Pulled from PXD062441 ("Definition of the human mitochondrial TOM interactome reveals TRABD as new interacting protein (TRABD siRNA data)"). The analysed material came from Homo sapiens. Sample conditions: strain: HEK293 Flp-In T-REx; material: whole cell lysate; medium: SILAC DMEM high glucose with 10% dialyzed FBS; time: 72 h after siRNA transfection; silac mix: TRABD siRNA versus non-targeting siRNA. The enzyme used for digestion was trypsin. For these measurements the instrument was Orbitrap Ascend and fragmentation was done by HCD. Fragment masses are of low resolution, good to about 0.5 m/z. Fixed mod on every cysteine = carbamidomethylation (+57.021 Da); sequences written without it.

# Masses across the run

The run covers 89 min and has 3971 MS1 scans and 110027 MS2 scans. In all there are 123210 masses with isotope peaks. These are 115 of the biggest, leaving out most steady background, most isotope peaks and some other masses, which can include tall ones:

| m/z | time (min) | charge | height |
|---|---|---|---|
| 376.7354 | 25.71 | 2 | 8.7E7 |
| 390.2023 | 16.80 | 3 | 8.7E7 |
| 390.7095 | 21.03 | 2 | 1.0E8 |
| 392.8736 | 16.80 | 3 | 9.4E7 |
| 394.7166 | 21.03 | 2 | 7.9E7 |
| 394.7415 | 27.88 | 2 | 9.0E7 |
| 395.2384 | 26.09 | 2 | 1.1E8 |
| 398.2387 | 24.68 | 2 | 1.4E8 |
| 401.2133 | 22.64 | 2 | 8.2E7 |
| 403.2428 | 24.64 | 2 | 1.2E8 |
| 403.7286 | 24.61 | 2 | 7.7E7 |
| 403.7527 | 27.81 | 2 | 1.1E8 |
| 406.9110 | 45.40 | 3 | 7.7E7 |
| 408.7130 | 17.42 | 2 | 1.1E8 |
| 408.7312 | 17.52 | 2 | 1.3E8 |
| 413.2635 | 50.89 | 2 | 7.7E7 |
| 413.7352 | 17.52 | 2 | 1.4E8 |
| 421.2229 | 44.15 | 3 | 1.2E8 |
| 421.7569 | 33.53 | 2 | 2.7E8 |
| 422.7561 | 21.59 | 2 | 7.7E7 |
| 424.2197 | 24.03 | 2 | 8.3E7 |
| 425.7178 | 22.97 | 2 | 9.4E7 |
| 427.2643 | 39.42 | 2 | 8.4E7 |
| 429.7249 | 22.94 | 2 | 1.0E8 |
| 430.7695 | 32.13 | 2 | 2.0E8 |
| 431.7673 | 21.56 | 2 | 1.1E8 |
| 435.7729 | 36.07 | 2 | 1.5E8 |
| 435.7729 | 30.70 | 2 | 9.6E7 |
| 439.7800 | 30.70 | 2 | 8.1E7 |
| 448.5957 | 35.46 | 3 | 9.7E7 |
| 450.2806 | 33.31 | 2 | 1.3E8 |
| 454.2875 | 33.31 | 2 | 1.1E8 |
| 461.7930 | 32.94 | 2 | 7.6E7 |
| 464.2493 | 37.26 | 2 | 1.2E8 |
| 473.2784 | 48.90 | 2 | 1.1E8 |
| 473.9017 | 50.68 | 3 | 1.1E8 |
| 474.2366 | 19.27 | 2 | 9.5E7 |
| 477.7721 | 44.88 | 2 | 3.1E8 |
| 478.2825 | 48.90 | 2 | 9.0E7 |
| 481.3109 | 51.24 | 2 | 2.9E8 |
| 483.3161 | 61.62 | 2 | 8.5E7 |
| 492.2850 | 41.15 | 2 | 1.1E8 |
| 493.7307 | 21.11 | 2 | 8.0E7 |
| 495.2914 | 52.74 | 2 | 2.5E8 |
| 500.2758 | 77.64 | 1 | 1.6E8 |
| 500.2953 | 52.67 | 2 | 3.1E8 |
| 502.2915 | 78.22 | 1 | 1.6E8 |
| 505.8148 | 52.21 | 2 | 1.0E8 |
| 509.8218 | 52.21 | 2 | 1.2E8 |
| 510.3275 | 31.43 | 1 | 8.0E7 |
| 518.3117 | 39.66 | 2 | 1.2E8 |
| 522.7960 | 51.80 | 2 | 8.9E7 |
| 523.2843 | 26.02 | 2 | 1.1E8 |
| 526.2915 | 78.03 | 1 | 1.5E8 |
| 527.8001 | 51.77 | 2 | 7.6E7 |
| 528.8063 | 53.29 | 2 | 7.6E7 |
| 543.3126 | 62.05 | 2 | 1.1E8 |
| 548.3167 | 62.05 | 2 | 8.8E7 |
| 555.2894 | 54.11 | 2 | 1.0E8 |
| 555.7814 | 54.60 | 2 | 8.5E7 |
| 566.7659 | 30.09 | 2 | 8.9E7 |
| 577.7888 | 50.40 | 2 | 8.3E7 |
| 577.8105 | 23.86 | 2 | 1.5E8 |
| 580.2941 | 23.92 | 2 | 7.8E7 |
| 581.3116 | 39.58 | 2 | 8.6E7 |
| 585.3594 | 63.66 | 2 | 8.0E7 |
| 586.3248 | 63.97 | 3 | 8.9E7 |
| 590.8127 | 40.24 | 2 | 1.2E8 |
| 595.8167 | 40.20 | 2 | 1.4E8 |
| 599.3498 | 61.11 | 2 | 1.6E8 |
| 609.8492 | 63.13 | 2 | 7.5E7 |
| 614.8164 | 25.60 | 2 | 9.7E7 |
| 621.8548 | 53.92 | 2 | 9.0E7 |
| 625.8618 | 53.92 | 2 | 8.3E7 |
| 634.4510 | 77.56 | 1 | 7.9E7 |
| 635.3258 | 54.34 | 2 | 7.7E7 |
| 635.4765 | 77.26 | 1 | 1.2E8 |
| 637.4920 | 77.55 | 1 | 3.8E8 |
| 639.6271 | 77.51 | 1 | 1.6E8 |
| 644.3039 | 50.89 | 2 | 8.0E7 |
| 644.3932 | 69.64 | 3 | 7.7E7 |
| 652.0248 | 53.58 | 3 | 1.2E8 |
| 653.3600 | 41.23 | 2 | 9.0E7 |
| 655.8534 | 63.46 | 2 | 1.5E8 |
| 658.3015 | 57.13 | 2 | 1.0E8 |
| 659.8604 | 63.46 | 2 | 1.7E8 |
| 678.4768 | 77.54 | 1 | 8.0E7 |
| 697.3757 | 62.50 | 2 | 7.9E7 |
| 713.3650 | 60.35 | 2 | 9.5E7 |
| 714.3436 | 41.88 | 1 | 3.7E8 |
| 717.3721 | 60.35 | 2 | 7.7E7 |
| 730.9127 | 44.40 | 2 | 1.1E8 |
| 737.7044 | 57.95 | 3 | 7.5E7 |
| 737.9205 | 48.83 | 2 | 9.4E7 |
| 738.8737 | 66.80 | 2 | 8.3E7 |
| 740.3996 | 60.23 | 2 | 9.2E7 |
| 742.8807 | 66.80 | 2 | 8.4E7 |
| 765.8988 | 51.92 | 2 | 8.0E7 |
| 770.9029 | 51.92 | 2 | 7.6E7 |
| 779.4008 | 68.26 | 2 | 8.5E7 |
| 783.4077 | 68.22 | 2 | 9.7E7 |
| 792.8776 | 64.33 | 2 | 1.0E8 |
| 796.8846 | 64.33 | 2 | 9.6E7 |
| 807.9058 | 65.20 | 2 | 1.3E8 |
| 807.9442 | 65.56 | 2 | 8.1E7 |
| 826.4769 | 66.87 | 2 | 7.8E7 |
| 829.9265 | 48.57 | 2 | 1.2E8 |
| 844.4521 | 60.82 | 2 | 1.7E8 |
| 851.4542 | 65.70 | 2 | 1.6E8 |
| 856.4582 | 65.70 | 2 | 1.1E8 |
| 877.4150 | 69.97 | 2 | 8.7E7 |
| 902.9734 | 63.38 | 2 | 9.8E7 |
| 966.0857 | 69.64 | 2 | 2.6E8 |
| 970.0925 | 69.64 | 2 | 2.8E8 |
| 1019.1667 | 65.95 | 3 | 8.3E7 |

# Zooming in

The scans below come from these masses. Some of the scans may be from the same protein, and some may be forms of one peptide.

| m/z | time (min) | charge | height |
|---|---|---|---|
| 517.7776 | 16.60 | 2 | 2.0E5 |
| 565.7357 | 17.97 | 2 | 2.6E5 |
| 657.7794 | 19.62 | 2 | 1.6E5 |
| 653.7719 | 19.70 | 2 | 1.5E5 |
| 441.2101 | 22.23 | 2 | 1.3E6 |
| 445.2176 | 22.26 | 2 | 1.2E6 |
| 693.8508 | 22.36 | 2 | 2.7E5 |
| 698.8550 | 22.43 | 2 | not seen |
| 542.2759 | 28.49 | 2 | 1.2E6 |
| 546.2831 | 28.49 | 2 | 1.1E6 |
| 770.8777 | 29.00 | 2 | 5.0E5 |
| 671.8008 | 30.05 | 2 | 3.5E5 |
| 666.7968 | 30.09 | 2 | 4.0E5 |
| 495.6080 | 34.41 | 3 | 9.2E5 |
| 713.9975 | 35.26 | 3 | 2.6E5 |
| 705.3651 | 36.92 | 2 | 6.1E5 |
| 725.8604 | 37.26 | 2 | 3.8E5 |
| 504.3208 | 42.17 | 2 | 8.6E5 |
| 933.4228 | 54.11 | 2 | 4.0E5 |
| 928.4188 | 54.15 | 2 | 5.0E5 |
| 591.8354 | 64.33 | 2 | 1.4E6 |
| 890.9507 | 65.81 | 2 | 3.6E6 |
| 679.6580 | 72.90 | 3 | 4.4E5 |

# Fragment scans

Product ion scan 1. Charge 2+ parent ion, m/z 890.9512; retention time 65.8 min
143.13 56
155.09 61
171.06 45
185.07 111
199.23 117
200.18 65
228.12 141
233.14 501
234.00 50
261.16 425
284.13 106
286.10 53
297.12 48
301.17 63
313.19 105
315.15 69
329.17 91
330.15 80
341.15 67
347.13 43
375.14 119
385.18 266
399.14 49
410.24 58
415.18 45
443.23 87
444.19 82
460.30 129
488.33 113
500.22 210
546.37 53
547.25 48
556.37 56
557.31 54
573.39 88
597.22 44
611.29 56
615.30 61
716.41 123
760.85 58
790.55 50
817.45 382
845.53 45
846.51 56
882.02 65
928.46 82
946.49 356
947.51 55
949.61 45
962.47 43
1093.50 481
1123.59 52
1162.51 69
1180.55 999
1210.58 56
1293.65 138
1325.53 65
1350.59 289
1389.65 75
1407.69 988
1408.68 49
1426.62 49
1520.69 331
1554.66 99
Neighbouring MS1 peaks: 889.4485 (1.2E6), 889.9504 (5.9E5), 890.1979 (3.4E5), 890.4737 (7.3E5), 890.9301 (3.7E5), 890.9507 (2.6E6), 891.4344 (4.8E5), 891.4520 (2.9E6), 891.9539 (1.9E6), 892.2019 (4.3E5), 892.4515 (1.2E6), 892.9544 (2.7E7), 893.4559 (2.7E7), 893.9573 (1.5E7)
Fragment matches:
1180.55: y10
1407.69: y13
233.14: a2
1093.50: y9
261.16: b2
817.45: y7
946.49: y8
1520.69: y14
1350.59: y12
385.18: y3
500.22: y4
1293.65: y11
460.30: a5
716.41: y6
488.33: b5
185.07: y1
573.39: a6
928.46: y8-H2O
1389.65: y13-H2O
1162.51: y10-H2O
882.02: precursor-H2O^2
615.30: y5
760.85: y14^2
947.51: y8 M+1
1408.68: y13 M+1
597.22: y5-H2O
Sequences that fit:
  LFIGGLSFETTDDSLR(+10) (prob. 0.99)
From: Heterogeneous nuclear ribonucleoprotein A3 (HNRNPA3, P51991)

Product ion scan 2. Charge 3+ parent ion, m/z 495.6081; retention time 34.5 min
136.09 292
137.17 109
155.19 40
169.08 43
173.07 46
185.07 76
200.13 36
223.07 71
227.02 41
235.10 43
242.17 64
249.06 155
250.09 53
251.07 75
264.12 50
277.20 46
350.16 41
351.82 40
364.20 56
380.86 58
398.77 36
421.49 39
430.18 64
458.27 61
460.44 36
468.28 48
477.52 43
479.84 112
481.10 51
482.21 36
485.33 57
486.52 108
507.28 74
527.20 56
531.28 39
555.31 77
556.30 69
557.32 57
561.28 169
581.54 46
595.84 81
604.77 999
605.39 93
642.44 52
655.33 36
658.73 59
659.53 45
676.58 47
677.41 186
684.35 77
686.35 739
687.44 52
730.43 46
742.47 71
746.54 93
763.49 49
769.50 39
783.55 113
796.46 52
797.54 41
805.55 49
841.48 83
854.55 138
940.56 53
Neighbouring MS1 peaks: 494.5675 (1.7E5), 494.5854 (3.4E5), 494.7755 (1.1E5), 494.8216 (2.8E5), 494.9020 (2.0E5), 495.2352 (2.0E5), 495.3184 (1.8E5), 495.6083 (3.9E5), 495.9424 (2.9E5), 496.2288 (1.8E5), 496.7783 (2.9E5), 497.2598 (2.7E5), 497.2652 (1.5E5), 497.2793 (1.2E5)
Fragment matches:
604.77: y10^2
686.35: y11^2
136.09: imm. Y
677.41: y11-H2O^2
561.28: y9^2
249.06: a2
479.84: y8^2
841.48: y7-H2O
595.84: y10-H2O^2
185.07: y1
507.28: y4
380.86: y6^2
527.20: b4
364.20: b3
277.20: b2
Sequences that fit:
  IYSYVVSR(+10)PQPR(+10) (prob. 0.99)
From: FAS-associated factor 2 (FAF2, Q96CS3)

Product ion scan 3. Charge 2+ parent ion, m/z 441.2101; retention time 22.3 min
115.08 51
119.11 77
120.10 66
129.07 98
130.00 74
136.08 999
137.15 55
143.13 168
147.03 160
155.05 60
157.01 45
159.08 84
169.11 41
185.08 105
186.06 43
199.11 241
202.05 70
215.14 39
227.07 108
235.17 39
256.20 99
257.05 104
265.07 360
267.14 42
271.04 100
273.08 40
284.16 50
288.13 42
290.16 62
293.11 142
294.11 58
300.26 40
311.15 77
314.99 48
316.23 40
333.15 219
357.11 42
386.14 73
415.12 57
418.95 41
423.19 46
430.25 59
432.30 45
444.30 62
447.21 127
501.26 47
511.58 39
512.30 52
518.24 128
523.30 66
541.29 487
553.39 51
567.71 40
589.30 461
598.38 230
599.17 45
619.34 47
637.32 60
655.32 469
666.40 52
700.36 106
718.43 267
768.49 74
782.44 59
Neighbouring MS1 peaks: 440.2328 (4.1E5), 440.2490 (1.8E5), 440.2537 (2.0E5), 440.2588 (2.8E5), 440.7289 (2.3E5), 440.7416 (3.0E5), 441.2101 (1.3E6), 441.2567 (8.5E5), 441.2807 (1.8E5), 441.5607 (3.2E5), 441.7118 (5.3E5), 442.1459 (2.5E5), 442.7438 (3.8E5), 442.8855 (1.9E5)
Fragment matches:
589.30: y5
265.07: a2
718.43: y6
333.15: y2
147.03: y1
293.11: b2
518.24: y4
447.21: y3
700.36: y6-H2O
129.07: y1-H2O
159.08: imm. W
430.25: y3-NH3
501.26: y4-NH3
Sequences that fit:
  YEAANWK (prob. 0.99)
From: Proteasome subunit alpha type-6 (PSMA6, P60900)

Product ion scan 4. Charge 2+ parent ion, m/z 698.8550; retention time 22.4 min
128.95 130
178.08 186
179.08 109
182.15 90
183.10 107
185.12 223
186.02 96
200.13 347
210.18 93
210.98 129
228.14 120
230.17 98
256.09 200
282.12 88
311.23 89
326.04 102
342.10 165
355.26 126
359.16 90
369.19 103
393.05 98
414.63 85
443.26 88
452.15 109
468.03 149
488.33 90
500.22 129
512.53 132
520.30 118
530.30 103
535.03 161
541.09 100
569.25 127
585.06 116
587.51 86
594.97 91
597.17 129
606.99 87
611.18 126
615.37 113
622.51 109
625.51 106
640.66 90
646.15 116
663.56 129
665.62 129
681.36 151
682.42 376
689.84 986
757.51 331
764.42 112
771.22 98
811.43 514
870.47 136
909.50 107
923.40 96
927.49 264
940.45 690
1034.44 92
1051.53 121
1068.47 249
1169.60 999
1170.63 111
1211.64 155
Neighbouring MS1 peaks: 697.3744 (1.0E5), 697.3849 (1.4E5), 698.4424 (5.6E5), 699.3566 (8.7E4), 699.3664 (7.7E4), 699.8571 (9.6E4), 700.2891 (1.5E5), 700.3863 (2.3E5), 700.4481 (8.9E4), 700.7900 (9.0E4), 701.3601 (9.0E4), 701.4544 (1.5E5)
Fragment matches:
1169.60: y10
689.84: precursor-H2O^2
940.45: y8
811.43: y7
682.42: y6
200.13: a2
1068.47: y9
185.12: y1
256.09: y2
535.03: y9^2
569.25: b5-NH3
1051.53: y9-NH3
228.14: b2
1170.63: y10 M+1
625.51: y5
369.19: y3
923.40: y8-NH3
210.18: b2-H2O
311.23: b3-H2O
Sequences that fit:
  QVTQEEGQQLAR(+10) (prob. 0.99)
From: Ras-related protein R-Ras2 (RRAS2, P62070)

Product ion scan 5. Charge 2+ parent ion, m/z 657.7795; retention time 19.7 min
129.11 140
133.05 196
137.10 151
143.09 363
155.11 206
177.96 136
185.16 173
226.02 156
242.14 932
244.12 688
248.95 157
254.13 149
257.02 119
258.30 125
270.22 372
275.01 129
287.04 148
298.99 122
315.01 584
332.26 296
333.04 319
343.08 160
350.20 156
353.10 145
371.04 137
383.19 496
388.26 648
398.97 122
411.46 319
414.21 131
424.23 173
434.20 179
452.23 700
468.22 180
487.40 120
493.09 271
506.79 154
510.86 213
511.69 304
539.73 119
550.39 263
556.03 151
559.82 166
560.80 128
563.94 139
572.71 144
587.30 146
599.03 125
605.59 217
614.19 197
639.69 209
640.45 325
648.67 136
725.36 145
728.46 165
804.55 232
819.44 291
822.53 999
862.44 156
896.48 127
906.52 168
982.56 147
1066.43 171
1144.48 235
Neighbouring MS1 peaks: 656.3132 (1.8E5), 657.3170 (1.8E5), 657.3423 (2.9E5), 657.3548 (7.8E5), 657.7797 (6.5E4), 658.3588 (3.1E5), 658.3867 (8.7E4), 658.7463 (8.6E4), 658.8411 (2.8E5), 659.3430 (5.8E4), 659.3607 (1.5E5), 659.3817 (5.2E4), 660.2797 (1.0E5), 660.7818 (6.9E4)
Fragment matches:
822.53: y8
452.23: y4
315.01: b3-H2O
333.04: b3
493.09: b4
155.11: y1
133.05: a1
137.10: y1-H2O
254.13: y2
982.56: y9
725.36: y7
648.67: precursor-H2O^2
Sequences that fit:
  CGDCPSADPTVK(+8) (prob. 0.99)
From: Elongator complex protein 1 (ELP1, O95163)

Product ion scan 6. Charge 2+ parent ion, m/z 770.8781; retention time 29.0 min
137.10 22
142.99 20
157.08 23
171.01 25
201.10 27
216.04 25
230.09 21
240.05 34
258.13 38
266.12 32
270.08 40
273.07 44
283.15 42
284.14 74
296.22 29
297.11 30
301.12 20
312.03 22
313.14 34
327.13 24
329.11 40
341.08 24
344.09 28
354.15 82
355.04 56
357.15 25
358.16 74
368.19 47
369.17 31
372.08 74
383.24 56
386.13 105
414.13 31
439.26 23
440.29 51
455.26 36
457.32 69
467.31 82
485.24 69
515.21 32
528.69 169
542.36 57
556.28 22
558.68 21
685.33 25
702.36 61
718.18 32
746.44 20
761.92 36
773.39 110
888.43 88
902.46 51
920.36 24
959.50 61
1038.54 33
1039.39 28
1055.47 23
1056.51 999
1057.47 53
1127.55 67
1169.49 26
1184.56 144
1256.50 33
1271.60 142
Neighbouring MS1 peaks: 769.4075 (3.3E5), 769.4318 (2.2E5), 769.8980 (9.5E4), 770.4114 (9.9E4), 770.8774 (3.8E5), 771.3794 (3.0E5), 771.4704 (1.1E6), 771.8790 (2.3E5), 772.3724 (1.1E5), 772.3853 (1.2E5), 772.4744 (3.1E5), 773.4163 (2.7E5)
Fragment matches:
1056.51: y10
528.69: y10^2
1184.56: y12
1271.60: y13
773.39: y7
386.13: a5
888.43: y8
354.15: y3
467.31: b6-H2O
457.32: a6
485.24: b6
1127.55: y11
959.50: y9
702.36: y6
542.36: y5
1057.47: y10 M+1
283.15: y2
270.08: b3
761.92: precursor-H2O^2
455.26: y4
1038.54: y10-H2O
266.12: y2-NH3
414.13: b5
1169.49: b13-H2O
685.33: y6-NH3
357.15: b4
157.08: b2
137.10: y1-H2O
Sequences that fit:
  VGLSGAPADACSTAQK(+8) (prob. 0.99)
From: N-acylneuraminate cytidylyltransferase (CMAS, Q8NFW8)

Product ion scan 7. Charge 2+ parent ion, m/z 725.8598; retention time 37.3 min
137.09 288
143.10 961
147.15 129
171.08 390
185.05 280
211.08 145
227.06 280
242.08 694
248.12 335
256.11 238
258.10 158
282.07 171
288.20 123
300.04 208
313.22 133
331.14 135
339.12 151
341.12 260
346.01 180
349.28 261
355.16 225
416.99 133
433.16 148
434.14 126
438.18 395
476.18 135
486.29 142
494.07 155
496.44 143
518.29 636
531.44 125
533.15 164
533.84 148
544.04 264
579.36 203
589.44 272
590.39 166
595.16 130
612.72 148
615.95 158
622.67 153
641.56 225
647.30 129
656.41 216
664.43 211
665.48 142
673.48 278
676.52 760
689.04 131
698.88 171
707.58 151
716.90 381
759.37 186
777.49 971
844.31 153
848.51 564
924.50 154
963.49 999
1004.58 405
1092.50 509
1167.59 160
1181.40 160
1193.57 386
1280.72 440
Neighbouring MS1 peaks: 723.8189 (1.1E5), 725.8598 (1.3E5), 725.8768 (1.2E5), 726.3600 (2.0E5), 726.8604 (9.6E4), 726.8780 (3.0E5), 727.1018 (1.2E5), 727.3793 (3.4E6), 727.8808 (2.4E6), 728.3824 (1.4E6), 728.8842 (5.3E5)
Fragment matches:
963.49: y9
777.49: y7
143.10: a2
676.52: y6
242.08: y2
518.29: y4
848.51: y8
1092.50: y10
1280.72: y12
171.08: b2
1193.57: y11
716.90: precursor-H2O^2
137.09: y1-H2O
589.44: y5
341.12: b4-H2O
355.16: y3
759.37: y7-H2O
258.10: b3
844.31: b9-H2O
331.14: a4
Sequences that fit:
  GLSTEDATSAYISK(+8) (prob. 0.99)
From: Acyl-CoA-binding domain-containing protein 7 (ACBD7, Q8N6N7)

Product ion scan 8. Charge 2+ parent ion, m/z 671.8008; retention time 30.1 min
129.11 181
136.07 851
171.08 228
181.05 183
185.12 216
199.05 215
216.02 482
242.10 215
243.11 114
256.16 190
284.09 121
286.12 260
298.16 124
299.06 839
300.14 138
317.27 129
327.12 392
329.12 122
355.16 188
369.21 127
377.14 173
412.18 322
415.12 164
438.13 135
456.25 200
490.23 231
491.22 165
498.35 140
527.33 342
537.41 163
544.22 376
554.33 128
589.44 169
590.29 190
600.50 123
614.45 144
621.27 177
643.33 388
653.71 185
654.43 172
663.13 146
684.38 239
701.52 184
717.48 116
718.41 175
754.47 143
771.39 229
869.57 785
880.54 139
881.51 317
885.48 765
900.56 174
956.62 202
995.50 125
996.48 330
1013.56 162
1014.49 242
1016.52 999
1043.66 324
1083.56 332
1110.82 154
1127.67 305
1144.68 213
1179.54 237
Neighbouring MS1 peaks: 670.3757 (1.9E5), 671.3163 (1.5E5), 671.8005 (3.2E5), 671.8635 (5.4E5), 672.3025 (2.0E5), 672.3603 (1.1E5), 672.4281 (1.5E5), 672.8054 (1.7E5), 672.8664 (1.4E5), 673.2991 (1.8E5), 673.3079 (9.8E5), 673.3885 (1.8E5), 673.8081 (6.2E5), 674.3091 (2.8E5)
Fragment matches:
1016.52: y8
299.06: a2
885.48: y7
327.12: b2
643.33: y5
544.22: y4
286.12: y2
1179.54: y9
771.39: y6
185.12: y1
590.29: y9^2
415.12: y3
Sequences that fit:
  YYMNQVEETR(+10) (prob. 0.99)
From: Thimet oligopeptidase (THOP1, P52888)

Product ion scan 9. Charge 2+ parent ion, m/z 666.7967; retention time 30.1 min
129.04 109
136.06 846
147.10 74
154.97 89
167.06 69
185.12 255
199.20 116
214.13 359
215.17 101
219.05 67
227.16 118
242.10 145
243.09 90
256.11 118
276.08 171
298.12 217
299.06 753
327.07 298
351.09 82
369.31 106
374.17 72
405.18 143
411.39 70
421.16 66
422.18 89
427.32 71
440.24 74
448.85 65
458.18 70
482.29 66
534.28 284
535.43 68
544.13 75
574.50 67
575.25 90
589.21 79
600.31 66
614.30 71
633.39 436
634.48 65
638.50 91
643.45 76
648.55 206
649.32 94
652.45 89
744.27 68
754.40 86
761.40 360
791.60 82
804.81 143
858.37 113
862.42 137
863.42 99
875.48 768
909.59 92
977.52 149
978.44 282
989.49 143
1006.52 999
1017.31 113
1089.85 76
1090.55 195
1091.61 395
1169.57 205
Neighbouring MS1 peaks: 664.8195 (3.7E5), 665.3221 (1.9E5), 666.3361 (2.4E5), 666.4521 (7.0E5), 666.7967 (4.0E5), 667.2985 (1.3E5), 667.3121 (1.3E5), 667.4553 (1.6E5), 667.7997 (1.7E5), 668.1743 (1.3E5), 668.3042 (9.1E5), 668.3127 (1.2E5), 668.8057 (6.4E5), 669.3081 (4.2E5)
Against scan 8, this peptide measures about 10.01 Da lighter. Recurring here: scan 8's b2. Shifted by that mass: scan 8's y2 to 276.08, y3 to 405.18, y4 to 534.28, y5 to 633.39, y6 to 761.40.
Fragment matches:
1006.52: y8
875.48: y7
299.06: a2
633.39: y5
761.40: y6
327.07: b2
534.28: y4
1169.57: y9
276.08: y2
989.49: y8-NH3
405.18: y3
858.37: y7-NH3
544.13: a4
440.24: b3-H2O
458.18: b3
535.43: y4 M+1
634.48: y5 M+1
Sequences that fit:
  YYMNQVEETR (prob. 0.99)
From: Thimet oligopeptidase (THOP1, P52888)

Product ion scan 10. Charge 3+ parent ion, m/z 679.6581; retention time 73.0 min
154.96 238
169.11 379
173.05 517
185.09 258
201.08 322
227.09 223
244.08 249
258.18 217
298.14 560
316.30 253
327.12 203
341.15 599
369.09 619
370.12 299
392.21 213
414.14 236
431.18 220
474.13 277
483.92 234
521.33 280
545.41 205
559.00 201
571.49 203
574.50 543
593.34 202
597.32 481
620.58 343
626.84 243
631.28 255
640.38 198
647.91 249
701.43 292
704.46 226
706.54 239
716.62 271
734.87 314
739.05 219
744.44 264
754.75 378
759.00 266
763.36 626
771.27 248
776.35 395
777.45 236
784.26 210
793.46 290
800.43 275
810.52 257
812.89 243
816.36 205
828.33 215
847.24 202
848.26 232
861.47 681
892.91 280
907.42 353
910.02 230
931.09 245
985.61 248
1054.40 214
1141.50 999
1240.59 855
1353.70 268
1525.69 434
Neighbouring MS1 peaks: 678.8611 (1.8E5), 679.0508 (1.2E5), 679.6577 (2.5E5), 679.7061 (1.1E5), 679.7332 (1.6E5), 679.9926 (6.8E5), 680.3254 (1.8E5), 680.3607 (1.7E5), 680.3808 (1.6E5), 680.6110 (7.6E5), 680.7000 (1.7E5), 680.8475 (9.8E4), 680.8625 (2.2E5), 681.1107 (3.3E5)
Fragment matches:
1141.50: y9
1240.59: y10
861.47: y15^2
763.36: y13^2
298.14: b3-H2O
173.05: a2
1525.69: y13
776.35: y6
907.42: y7
620.58: y10^2
201.08: b2
734.87: y12^2
1353.70: y11
631.28: b12^2
812.89: y14^2
777.45: y6 M+1
910.02: y16-H2O^2
258.18: y2-H2O
1054.40: y8
571.49: y9^2
Sequences that fit:
  VTDPVGDIVSFMHSFEEK (prob. 0.99)
From: FAS-associated factor 2 (FAF2, Q96CS3)

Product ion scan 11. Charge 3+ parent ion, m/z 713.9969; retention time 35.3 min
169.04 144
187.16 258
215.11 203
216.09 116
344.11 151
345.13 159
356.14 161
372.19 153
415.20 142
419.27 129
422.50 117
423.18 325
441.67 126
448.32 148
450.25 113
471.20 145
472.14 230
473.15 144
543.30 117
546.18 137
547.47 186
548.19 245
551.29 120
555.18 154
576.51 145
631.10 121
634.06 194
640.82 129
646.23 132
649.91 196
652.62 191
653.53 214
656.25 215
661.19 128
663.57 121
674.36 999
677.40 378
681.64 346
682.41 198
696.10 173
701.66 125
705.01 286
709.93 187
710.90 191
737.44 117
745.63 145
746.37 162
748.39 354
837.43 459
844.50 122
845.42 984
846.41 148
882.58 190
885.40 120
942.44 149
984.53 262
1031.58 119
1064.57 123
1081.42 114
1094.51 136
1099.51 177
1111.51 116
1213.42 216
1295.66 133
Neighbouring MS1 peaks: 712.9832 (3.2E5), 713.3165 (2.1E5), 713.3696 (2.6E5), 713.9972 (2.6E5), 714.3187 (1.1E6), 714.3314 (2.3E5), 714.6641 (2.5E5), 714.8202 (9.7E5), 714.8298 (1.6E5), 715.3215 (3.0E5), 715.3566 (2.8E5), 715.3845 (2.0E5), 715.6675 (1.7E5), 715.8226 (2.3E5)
Fragment matches:
845.42: y7
677.40: y5
748.39: y6
423.18: y7^2
187.16: a2
548.19: y4
215.11: b2
555.18: b10^2
942.44: y8-H2O
846.41: y7 M+1
1295.66: b12
419.27: y3
1031.58: y9
737.44: a7
Sequences that fit:
  VDQALHTQTDADPAEEYAR(+10) (prob. 0.90)
From: Thimet oligopeptidase (THOP1, P52888)

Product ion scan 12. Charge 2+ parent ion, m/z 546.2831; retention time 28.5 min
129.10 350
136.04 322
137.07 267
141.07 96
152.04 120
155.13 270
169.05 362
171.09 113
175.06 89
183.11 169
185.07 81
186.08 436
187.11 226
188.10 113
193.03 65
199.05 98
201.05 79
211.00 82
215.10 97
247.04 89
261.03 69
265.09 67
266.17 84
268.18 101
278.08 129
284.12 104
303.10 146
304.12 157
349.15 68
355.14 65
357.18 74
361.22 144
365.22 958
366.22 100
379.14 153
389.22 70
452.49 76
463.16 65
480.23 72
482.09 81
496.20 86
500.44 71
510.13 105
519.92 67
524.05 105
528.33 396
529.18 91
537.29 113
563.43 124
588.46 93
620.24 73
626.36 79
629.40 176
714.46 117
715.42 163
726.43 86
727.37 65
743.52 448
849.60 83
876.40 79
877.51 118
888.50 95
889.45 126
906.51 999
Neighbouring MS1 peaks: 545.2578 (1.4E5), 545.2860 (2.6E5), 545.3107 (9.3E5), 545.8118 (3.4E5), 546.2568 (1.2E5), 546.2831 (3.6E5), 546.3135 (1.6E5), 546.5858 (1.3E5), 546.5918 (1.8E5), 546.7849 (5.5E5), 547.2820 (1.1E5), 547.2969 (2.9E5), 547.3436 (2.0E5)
Fragment matches:
906.51: y7
365.22: y3
743.52: y6
186.08: b2
528.33: y4
169.05: b2-NH3
136.04: imm. Y
155.13: y1
629.40: y5
889.45: y7-NH3
537.29: precursor-H2O^2
268.18: y2
366.22: y3 M+1
888.50: y7-H2O
529.18: y4 M+1
726.43: y6-NH3
349.15: b3
463.16: b4
Sequences that fit:
  GQYNTYPIK(+8) (prob. 0.99)
From: Protein transport protein Sec61 subunit alpha isoform 1 (SEC61A1, P61619)

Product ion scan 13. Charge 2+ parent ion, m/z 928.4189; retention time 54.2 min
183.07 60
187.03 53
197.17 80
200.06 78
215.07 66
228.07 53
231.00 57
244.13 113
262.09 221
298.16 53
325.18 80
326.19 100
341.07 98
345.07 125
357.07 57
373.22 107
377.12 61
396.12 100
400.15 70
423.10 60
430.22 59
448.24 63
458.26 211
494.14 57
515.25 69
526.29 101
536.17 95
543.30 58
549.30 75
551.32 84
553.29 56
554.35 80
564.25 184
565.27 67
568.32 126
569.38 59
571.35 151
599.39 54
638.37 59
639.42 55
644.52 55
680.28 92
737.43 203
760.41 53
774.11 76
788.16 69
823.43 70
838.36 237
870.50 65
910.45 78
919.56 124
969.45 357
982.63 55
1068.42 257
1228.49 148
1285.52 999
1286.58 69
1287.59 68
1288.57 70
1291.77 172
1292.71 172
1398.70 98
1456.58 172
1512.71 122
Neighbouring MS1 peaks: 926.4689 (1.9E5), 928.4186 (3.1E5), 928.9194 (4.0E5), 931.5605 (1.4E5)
Fragment matches:
1285.52: y12
969.45: y9
1068.42: y10
838.36: y8
262.09: y2
458.26: b4
737.43: y7
571.35: b5
1228.49: y11
919.56: precursor-H2O^2
1512.71: y14
244.13: y2-H2O
326.19: b3-H2O
1398.70: y13
680.28: y6
197.17: b2-H2O
554.35: b5-NH3
549.30: y5
1286.58: y12 M+1
215.07: b2
870.50: b8-NH3
448.24: y4
377.12: y3
543.30: a5
553.29: b5-H2O
760.41: a7
187.03: a2
Sequences that fit:
  ITENIGCVMTGMTADSR (prob. 0.99)
From: Proteasome subunit alpha type-6 (PSMA6, P60900)

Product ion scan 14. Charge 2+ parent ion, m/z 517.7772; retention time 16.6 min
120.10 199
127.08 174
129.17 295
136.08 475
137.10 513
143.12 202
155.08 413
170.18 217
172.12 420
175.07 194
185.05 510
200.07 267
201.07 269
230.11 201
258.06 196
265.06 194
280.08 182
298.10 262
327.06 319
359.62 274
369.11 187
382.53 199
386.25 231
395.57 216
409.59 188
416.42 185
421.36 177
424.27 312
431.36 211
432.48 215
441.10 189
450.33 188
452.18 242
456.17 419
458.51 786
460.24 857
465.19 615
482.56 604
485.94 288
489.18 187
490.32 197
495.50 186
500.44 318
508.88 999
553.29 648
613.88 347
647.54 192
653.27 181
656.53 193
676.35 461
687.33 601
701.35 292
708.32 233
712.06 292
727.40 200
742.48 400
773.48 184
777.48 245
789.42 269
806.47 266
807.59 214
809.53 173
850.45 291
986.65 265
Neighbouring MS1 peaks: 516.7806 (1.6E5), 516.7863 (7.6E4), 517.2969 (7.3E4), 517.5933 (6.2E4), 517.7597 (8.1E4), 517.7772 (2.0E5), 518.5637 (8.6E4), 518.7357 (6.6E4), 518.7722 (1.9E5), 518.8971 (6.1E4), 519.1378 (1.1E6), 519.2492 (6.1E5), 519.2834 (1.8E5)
Fragment matches:
508.88: precursor-H2O^2
460.24: y8^2
553.29: y5
465.19: b4-NH3
185.05: y1
456.17: y4
327.06: y3
701.35: y6-H2O
850.45: b8
298.10: b3-H2O
708.32: b6
175.07: a2
Sequences that fit:
  DSLR(+10)PEAAR(+10) (prob. 0.99)
From: Thimet oligopeptidase (THOP1, P52888)

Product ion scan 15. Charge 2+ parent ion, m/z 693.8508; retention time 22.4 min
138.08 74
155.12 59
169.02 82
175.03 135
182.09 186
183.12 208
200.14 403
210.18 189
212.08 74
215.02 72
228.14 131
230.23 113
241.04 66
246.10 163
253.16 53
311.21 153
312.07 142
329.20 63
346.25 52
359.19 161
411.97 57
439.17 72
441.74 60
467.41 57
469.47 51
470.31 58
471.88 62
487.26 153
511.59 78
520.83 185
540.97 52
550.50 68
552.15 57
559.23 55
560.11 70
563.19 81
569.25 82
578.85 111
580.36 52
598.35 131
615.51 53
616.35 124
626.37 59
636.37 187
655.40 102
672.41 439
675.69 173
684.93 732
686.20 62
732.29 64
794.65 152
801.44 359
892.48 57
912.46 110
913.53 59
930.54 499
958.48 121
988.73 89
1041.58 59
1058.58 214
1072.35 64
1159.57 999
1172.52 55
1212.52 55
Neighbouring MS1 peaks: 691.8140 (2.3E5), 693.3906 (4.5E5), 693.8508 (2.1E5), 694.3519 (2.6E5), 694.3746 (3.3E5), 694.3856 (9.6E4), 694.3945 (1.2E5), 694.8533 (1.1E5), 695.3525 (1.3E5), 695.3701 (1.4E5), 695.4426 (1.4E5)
Relative to scan 4, this peptide measures about 10.01 Da lighter. Shared peaks include scan 4's b2. Shifted by that mass: that scan's y1 to 175.03, y2 to 246.10, y3 to 359.19, y5 to 615.51, y6 to 672.41.
Fragment matches:
1159.57: y10
684.93: precursor-H2O^2
930.54: y8
672.41: y6
200.14: a2
801.44: y7
1058.58: y9
210.18: b2-H2O
520.83: y9-H2O^2
246.10: y2
359.19: y3
487.26: y4
311.21: b3-H2O
175.03: y1
228.14: b2
598.35: y5-NH3
912.46: y8-H2O
655.40: y6-NH3
569.25: b5-NH3
439.17: b4-H2O
329.20: b3
1041.58: y9-NH3
470.31: y4-NH3
1212.52: b11
615.51: y5
580.36: y10^2
Sequences that fit:
  QVTQEEGQQLAR (prob. 0.99)
From: Ras-related protein R-Ras2 (RRAS2, P62070)

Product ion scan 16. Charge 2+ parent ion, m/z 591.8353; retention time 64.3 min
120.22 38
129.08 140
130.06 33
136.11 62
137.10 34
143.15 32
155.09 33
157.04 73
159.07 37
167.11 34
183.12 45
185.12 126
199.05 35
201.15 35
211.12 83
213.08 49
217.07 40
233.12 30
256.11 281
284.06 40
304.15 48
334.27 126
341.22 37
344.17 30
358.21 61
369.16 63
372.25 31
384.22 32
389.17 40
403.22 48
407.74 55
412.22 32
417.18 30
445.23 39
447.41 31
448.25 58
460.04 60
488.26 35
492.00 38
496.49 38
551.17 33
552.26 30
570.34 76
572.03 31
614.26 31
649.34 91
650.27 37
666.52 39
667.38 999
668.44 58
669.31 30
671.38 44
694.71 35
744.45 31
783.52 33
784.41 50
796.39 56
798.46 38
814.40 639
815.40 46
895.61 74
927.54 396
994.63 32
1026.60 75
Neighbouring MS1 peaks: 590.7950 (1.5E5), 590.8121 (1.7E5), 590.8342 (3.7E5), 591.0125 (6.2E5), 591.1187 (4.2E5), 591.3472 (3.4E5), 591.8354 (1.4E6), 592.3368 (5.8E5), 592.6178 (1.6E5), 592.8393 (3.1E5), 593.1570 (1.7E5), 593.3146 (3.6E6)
Fragment matches:
667.38: y5
814.40: y6
927.54: y7
256.11: y2 or b3
129.08: a2
185.12: y1
334.27: y5^2
649.34: y5-H2O
570.34: y4
1026.60: y8
157.04: b2
369.16: b4
668.44: y5 M+1
796.39: y6-H2O
407.74: y6^2
815.40: y6 M+1
120.22: imm. F
341.22: a4
159.07: imm. W
167.11: y1-H2O
384.22: y3
Sequences that fit:
  GVVLFPWQAR(+10) (prob. 0.99)
From: Polymerase delta-interacting protein 2 (POLDIP2, Q9Y2S7)

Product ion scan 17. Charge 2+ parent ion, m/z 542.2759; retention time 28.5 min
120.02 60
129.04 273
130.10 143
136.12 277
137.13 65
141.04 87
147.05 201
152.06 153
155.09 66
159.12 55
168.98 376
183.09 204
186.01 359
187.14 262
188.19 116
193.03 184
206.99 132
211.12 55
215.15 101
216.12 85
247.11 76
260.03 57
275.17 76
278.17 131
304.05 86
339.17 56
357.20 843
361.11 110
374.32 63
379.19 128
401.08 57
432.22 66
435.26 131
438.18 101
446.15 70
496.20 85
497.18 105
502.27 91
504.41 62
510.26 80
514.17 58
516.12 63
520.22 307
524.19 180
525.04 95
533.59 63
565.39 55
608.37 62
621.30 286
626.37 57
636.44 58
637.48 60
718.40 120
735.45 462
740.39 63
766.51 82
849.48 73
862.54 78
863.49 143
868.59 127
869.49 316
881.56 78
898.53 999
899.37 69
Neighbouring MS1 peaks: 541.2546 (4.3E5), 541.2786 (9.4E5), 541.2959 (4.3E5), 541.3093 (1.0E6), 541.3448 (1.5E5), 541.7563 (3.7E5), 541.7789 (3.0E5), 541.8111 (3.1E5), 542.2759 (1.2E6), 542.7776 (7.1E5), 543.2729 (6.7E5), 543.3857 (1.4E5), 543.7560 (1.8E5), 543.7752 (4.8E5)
Against scan 12, the neutral mass is about 8.01 Da lighter. The peaks in common include scan 12's b2. Moved by the same mass: that scan's y1 to 147.05, y2 to 260.03, y3 to 357.20, y4 to 520.22, y5 to 621.30.
Fragment matches:
898.53: y7
357.20: y3
735.45: y6
168.98: b2-NH3
186.01: b2
520.22: y4
621.30: y5
136.12: imm. Y
129.04: y1-H2O
147.05: y1
502.27: y4-H2O
446.15: b4-NH3
899.37: y7 M+1
260.03: y2
339.17: y3-H2O
Sequences that fit:
  GQYNTYPIK (prob. 0.99)
From: Protein transport protein Sec61 subunit alpha isoform 1 (SEC61A1, P61619)

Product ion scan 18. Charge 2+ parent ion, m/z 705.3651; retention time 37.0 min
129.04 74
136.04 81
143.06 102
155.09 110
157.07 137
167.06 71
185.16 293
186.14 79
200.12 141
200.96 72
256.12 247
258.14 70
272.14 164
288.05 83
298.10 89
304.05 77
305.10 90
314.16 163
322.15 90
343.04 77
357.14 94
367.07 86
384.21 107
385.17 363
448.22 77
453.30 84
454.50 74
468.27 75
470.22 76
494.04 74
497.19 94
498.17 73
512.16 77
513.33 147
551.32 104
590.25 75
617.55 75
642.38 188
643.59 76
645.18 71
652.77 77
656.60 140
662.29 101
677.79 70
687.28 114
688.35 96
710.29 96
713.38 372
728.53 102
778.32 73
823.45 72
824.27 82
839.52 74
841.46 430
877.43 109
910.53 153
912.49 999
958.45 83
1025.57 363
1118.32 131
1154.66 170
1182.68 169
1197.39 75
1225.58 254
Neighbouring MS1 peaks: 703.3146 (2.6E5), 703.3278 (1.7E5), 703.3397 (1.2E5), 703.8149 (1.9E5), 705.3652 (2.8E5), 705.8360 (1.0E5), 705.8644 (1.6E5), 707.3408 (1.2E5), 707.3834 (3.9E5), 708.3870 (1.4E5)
Fragment matches:
912.49: y8
841.46: y7
713.38: y6
385.17: b4
1025.57: y9
185.16: y1 or b2
1225.58: y11 or b12
256.12: y2 or b3
642.38: y5
1154.66: y10 or b11
513.33: y4
157.07: a2
384.21: y3
551.32: b6-H2O
357.14: y6^2 or a4
470.22: a5
823.45: y7-H2O
Sequences that fit:
  IAAEIAQAEEQAR(+10) (prob. 0.99)
From: SWI/SNF-related matrix-associated actin-dependent regulator of chromatin subfamily E member 1 (SMARCE1, Q969G3)

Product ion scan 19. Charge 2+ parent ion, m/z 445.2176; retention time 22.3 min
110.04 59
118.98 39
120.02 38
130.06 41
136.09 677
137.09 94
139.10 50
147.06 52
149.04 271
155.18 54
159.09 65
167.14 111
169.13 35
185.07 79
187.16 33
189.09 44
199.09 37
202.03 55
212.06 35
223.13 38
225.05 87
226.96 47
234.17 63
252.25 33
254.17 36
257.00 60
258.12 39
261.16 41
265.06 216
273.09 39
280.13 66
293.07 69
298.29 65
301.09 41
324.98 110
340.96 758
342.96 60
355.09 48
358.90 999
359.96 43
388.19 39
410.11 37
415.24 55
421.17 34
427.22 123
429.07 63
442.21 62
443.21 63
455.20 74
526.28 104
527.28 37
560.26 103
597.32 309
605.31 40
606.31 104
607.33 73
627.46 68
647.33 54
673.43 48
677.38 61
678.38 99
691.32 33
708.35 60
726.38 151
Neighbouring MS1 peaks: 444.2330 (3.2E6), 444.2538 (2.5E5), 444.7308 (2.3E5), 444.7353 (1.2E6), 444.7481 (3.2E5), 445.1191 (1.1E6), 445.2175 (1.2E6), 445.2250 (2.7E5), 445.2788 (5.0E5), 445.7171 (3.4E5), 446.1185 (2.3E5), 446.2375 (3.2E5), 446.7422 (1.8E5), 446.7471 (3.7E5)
Relative to scan 3, the neutral mass is about 8.01 Da heavier. Shared peaks include that scan's b2. Moved by the same mass: scan 3's y1 to 155.18, y3 to 455.20, y4 to 526.28, y5 to 597.32, y6 to 726.38.
Fragment matches:
597.32: y5
265.06: a2
726.38: y6
526.28: y4
455.20: y3
293.07: b2
159.09: imm. W
708.35: y6-H2O
155.18: y1
527.28: y4 M+1
Sequences that fit:
  YEAANWK(+8) (prob. 0.99)
From: Proteasome subunit alpha type-6 (PSMA6, P60900)

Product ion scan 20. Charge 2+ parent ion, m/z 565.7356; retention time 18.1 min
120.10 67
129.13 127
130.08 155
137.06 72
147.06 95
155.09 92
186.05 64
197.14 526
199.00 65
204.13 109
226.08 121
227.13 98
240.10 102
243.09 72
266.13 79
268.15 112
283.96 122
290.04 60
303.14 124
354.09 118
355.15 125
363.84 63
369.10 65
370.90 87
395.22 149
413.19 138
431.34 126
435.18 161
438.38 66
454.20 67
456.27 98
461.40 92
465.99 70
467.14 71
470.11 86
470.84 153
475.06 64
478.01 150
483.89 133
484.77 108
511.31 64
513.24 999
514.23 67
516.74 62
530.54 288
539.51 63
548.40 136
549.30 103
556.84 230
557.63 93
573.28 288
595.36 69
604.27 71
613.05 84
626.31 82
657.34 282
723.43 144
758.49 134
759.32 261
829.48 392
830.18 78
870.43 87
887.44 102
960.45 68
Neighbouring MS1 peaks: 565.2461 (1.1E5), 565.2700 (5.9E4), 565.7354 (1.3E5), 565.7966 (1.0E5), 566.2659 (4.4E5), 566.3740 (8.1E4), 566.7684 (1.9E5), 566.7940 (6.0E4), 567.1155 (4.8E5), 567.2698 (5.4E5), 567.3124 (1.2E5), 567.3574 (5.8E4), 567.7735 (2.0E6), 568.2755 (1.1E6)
Fragment matches:
829.48: b6-H2O
573.28: y4
759.32: y5
556.84: precursor-H2O^2
395.22: y3-H2O
413.19: y3
355.15: b3-NH3
283.96: y2
226.08: b2-H2O
354.09: b3-H2O
887.44: y6
155.09: y1
870.43: y6-NH3
266.13: y2-H2O
830.18: b6-NH3
137.06: y1-H2O
Sequences that fit:
  ENQWCEEK(+8) (prob. 0.99)
From: S-phase kinase-associated protein 1 (SKP1, P63208)

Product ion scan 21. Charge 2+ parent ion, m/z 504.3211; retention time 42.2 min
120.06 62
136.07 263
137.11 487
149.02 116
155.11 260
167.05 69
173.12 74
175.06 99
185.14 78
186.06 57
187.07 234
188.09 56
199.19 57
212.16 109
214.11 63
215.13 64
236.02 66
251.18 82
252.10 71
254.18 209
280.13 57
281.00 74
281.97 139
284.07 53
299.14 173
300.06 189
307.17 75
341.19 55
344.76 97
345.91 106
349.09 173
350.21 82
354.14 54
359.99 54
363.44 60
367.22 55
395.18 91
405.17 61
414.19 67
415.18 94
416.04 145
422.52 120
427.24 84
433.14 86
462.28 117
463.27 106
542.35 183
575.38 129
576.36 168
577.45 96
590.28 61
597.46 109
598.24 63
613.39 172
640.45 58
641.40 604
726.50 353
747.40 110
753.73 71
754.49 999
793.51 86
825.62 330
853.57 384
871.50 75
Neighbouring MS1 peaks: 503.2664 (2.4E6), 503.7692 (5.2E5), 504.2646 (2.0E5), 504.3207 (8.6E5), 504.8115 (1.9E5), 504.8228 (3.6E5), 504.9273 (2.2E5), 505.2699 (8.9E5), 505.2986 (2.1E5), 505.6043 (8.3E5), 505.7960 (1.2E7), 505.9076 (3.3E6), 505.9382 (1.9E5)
Fragment matches:
754.49: b6
641.40: b5
137.11: y1-H2O
853.57: b7
726.50: a6
155.11: y1
254.18: y2
542.35: b4
613.39: y5
395.18: b3
120.06: imm. F
280.13: b2
Sequences that fit:
  LR(+10)DFVLVK(+8) (prob. 0.99)
From: Histone acetyltransferase type B catalytic subunit (HAT1, O14929)

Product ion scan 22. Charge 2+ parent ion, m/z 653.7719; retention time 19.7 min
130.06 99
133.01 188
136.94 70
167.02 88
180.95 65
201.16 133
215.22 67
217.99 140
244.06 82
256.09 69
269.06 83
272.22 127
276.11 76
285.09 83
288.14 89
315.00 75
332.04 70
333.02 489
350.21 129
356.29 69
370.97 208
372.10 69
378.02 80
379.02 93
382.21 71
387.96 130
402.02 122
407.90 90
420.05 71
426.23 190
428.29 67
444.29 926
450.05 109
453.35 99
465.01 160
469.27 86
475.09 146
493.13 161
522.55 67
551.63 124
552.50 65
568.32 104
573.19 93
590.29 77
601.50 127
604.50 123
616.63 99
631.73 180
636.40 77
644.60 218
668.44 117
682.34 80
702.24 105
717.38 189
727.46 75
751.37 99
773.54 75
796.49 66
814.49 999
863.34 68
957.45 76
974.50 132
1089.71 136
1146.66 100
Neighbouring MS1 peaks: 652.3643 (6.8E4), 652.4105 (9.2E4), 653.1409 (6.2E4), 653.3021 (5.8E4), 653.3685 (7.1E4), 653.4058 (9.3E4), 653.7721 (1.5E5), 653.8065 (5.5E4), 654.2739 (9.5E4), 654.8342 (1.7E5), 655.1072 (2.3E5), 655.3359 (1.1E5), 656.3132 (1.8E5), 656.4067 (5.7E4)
Compared with scan 5, this peptide measures about 8.02 Da lighter. The peaks in common include that scan's b3 and b4. Shifted by that mass: scan 5's y4 to 444.29, y7 to 717.38, y8 to 814.49, y9 to 974.50.
Fragment matches:
814.49: y8
444.29: y4
333.02: b3
644.60: precursor-H2O^2
426.23: y4-H2O
717.38: y7
133.01: a1
493.13: b4
475.09: b4-H2O
217.99: b2
974.50: y9
1146.66: y11
130.06: y1-NH3
407.90: y8^2
590.29: b5
957.45: y9-NH3
315.00: b3-H2O
863.34: b8
796.49: y8-H2O
Sequences that fit:
  CGDCPSADPTVK (prob. 0.99)
From: Elongator complex protein 1 (ELP1, O95163)

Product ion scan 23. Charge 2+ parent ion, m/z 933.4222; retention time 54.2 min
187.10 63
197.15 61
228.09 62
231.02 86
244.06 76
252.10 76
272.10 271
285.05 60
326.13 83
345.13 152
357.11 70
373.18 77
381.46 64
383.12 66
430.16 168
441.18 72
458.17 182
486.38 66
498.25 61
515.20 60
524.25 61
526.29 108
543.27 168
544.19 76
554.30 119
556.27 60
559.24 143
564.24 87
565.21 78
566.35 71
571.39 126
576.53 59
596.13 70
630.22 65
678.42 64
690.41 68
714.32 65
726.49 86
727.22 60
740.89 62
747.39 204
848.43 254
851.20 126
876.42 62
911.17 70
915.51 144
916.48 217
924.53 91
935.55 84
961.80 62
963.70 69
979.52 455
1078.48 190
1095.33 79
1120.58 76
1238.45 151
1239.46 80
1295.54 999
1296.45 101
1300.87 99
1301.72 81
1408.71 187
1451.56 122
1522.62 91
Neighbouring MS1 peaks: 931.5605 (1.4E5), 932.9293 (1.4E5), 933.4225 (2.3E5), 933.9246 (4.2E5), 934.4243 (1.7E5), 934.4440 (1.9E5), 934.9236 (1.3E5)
Compared with scan 13, the neutral mass is about 10.01 Da heavier. Recurring here: scan 13's b5. Moved by the same mass: that scan's y2 to 272.10, y5 to 559.24, y6 to 690.41, y7 to 747.39, y8 to 848.43.
Fragment matches:
1295.54: y12
979.52: y9
272.10: y2
848.43: y8
747.39: y7
1078.48: y10
1408.71: y13 or b13
458.17: y4 or b4
543.27: a5
430.16: a4
1238.45: y11
559.24: y5
571.39: b5
554.30: b5-NH3
1296.45: y12 M+1
924.53: precursor-H2O^2
1522.62: y14
326.13: b3-H2O
1239.46: y11 M+1
690.41: y6
187.10: a2
197.15: b2-H2O
Sequences that fit:
  ITENIGCVMTGMTADSR(+10) (prob. 0.99)
From: Proteasome subunit alpha type-6 (PSMA6, P60900)

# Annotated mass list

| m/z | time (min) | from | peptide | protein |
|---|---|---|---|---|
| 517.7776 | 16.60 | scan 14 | DSLR(+10)PEAAR(+10) | THOP1 |
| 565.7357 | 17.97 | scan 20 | ENQWCEEK(+8) | SKP1 |
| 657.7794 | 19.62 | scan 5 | CGDCPSADPTVK(+8) | ELP1 |
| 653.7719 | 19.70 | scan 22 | CGDCPSADPTVK | ELP1 |
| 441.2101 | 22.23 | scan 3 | YEAANWK | PSMA6 |
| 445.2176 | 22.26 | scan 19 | YEAANWK(+8) | PSMA6 |
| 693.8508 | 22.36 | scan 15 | QVTQEEGQQLAR | RRAS2 |
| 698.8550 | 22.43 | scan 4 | QVTQEEGQQLAR(+10) | RRAS2 |
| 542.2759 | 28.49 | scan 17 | GQYNTYPIK | SEC61A1 |
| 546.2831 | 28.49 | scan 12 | GQYNTYPIK(+8) | SEC61A1 |
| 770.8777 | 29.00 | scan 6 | VGLSGAPADACSTAQK(+8) | CMAS |
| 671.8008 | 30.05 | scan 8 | YYMNQVEETR(+10) | THOP1 |
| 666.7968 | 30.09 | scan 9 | YYMNQVEETR | THOP1 |
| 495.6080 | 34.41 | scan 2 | IYSYVVSR(+10)PQPR(+10) | FAF2 |
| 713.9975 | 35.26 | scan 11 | VDQALHTQTDADPAEEYAR(+10) | THOP1 |
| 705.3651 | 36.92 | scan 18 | IAAEIAQAEEQAR(+10) | SMARCE1 |
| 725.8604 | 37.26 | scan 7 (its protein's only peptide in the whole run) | GLSTEDATSAYISK(+8) | ACBD7 (rests on one peptide) |
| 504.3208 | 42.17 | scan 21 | LR(+10)DFVLVK(+8) | HAT1 |
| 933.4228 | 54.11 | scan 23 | ITENIGCVMTGMTADSR(+10) | PSMA6 |
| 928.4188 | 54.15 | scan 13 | ITENIGCVMTGMTADSR | PSMA6 |
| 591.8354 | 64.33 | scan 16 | GVVLFPWQAR(+10) | POLDIP2 |
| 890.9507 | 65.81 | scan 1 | LFIGGLSFETTDDSLR(+10) | HNRNPA3 |
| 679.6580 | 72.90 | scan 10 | VTDPVGDIVSFMHSFEEK | FAF2 |

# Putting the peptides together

- Scans 2 and 10: 2 peptides of FAS-associated factor 2 (FAF2, Q96CS3). These scans cover residues 78-89 and 129-146 of its 445 residues.
- Scans 3, 13, 19 and 23: 2 peptides of Proteasome subunit alpha type-6 (PSMA6, P60900). These scans cover residues 72-88 and 96-102 of its 246 residues.
- Scans 8, 9, 11 and 14: 3 peptides of Thimet oligopeptidase (THOP1, P52888). These scans cover residues 132-140, 339-348 and 560-578 of its 689 residues.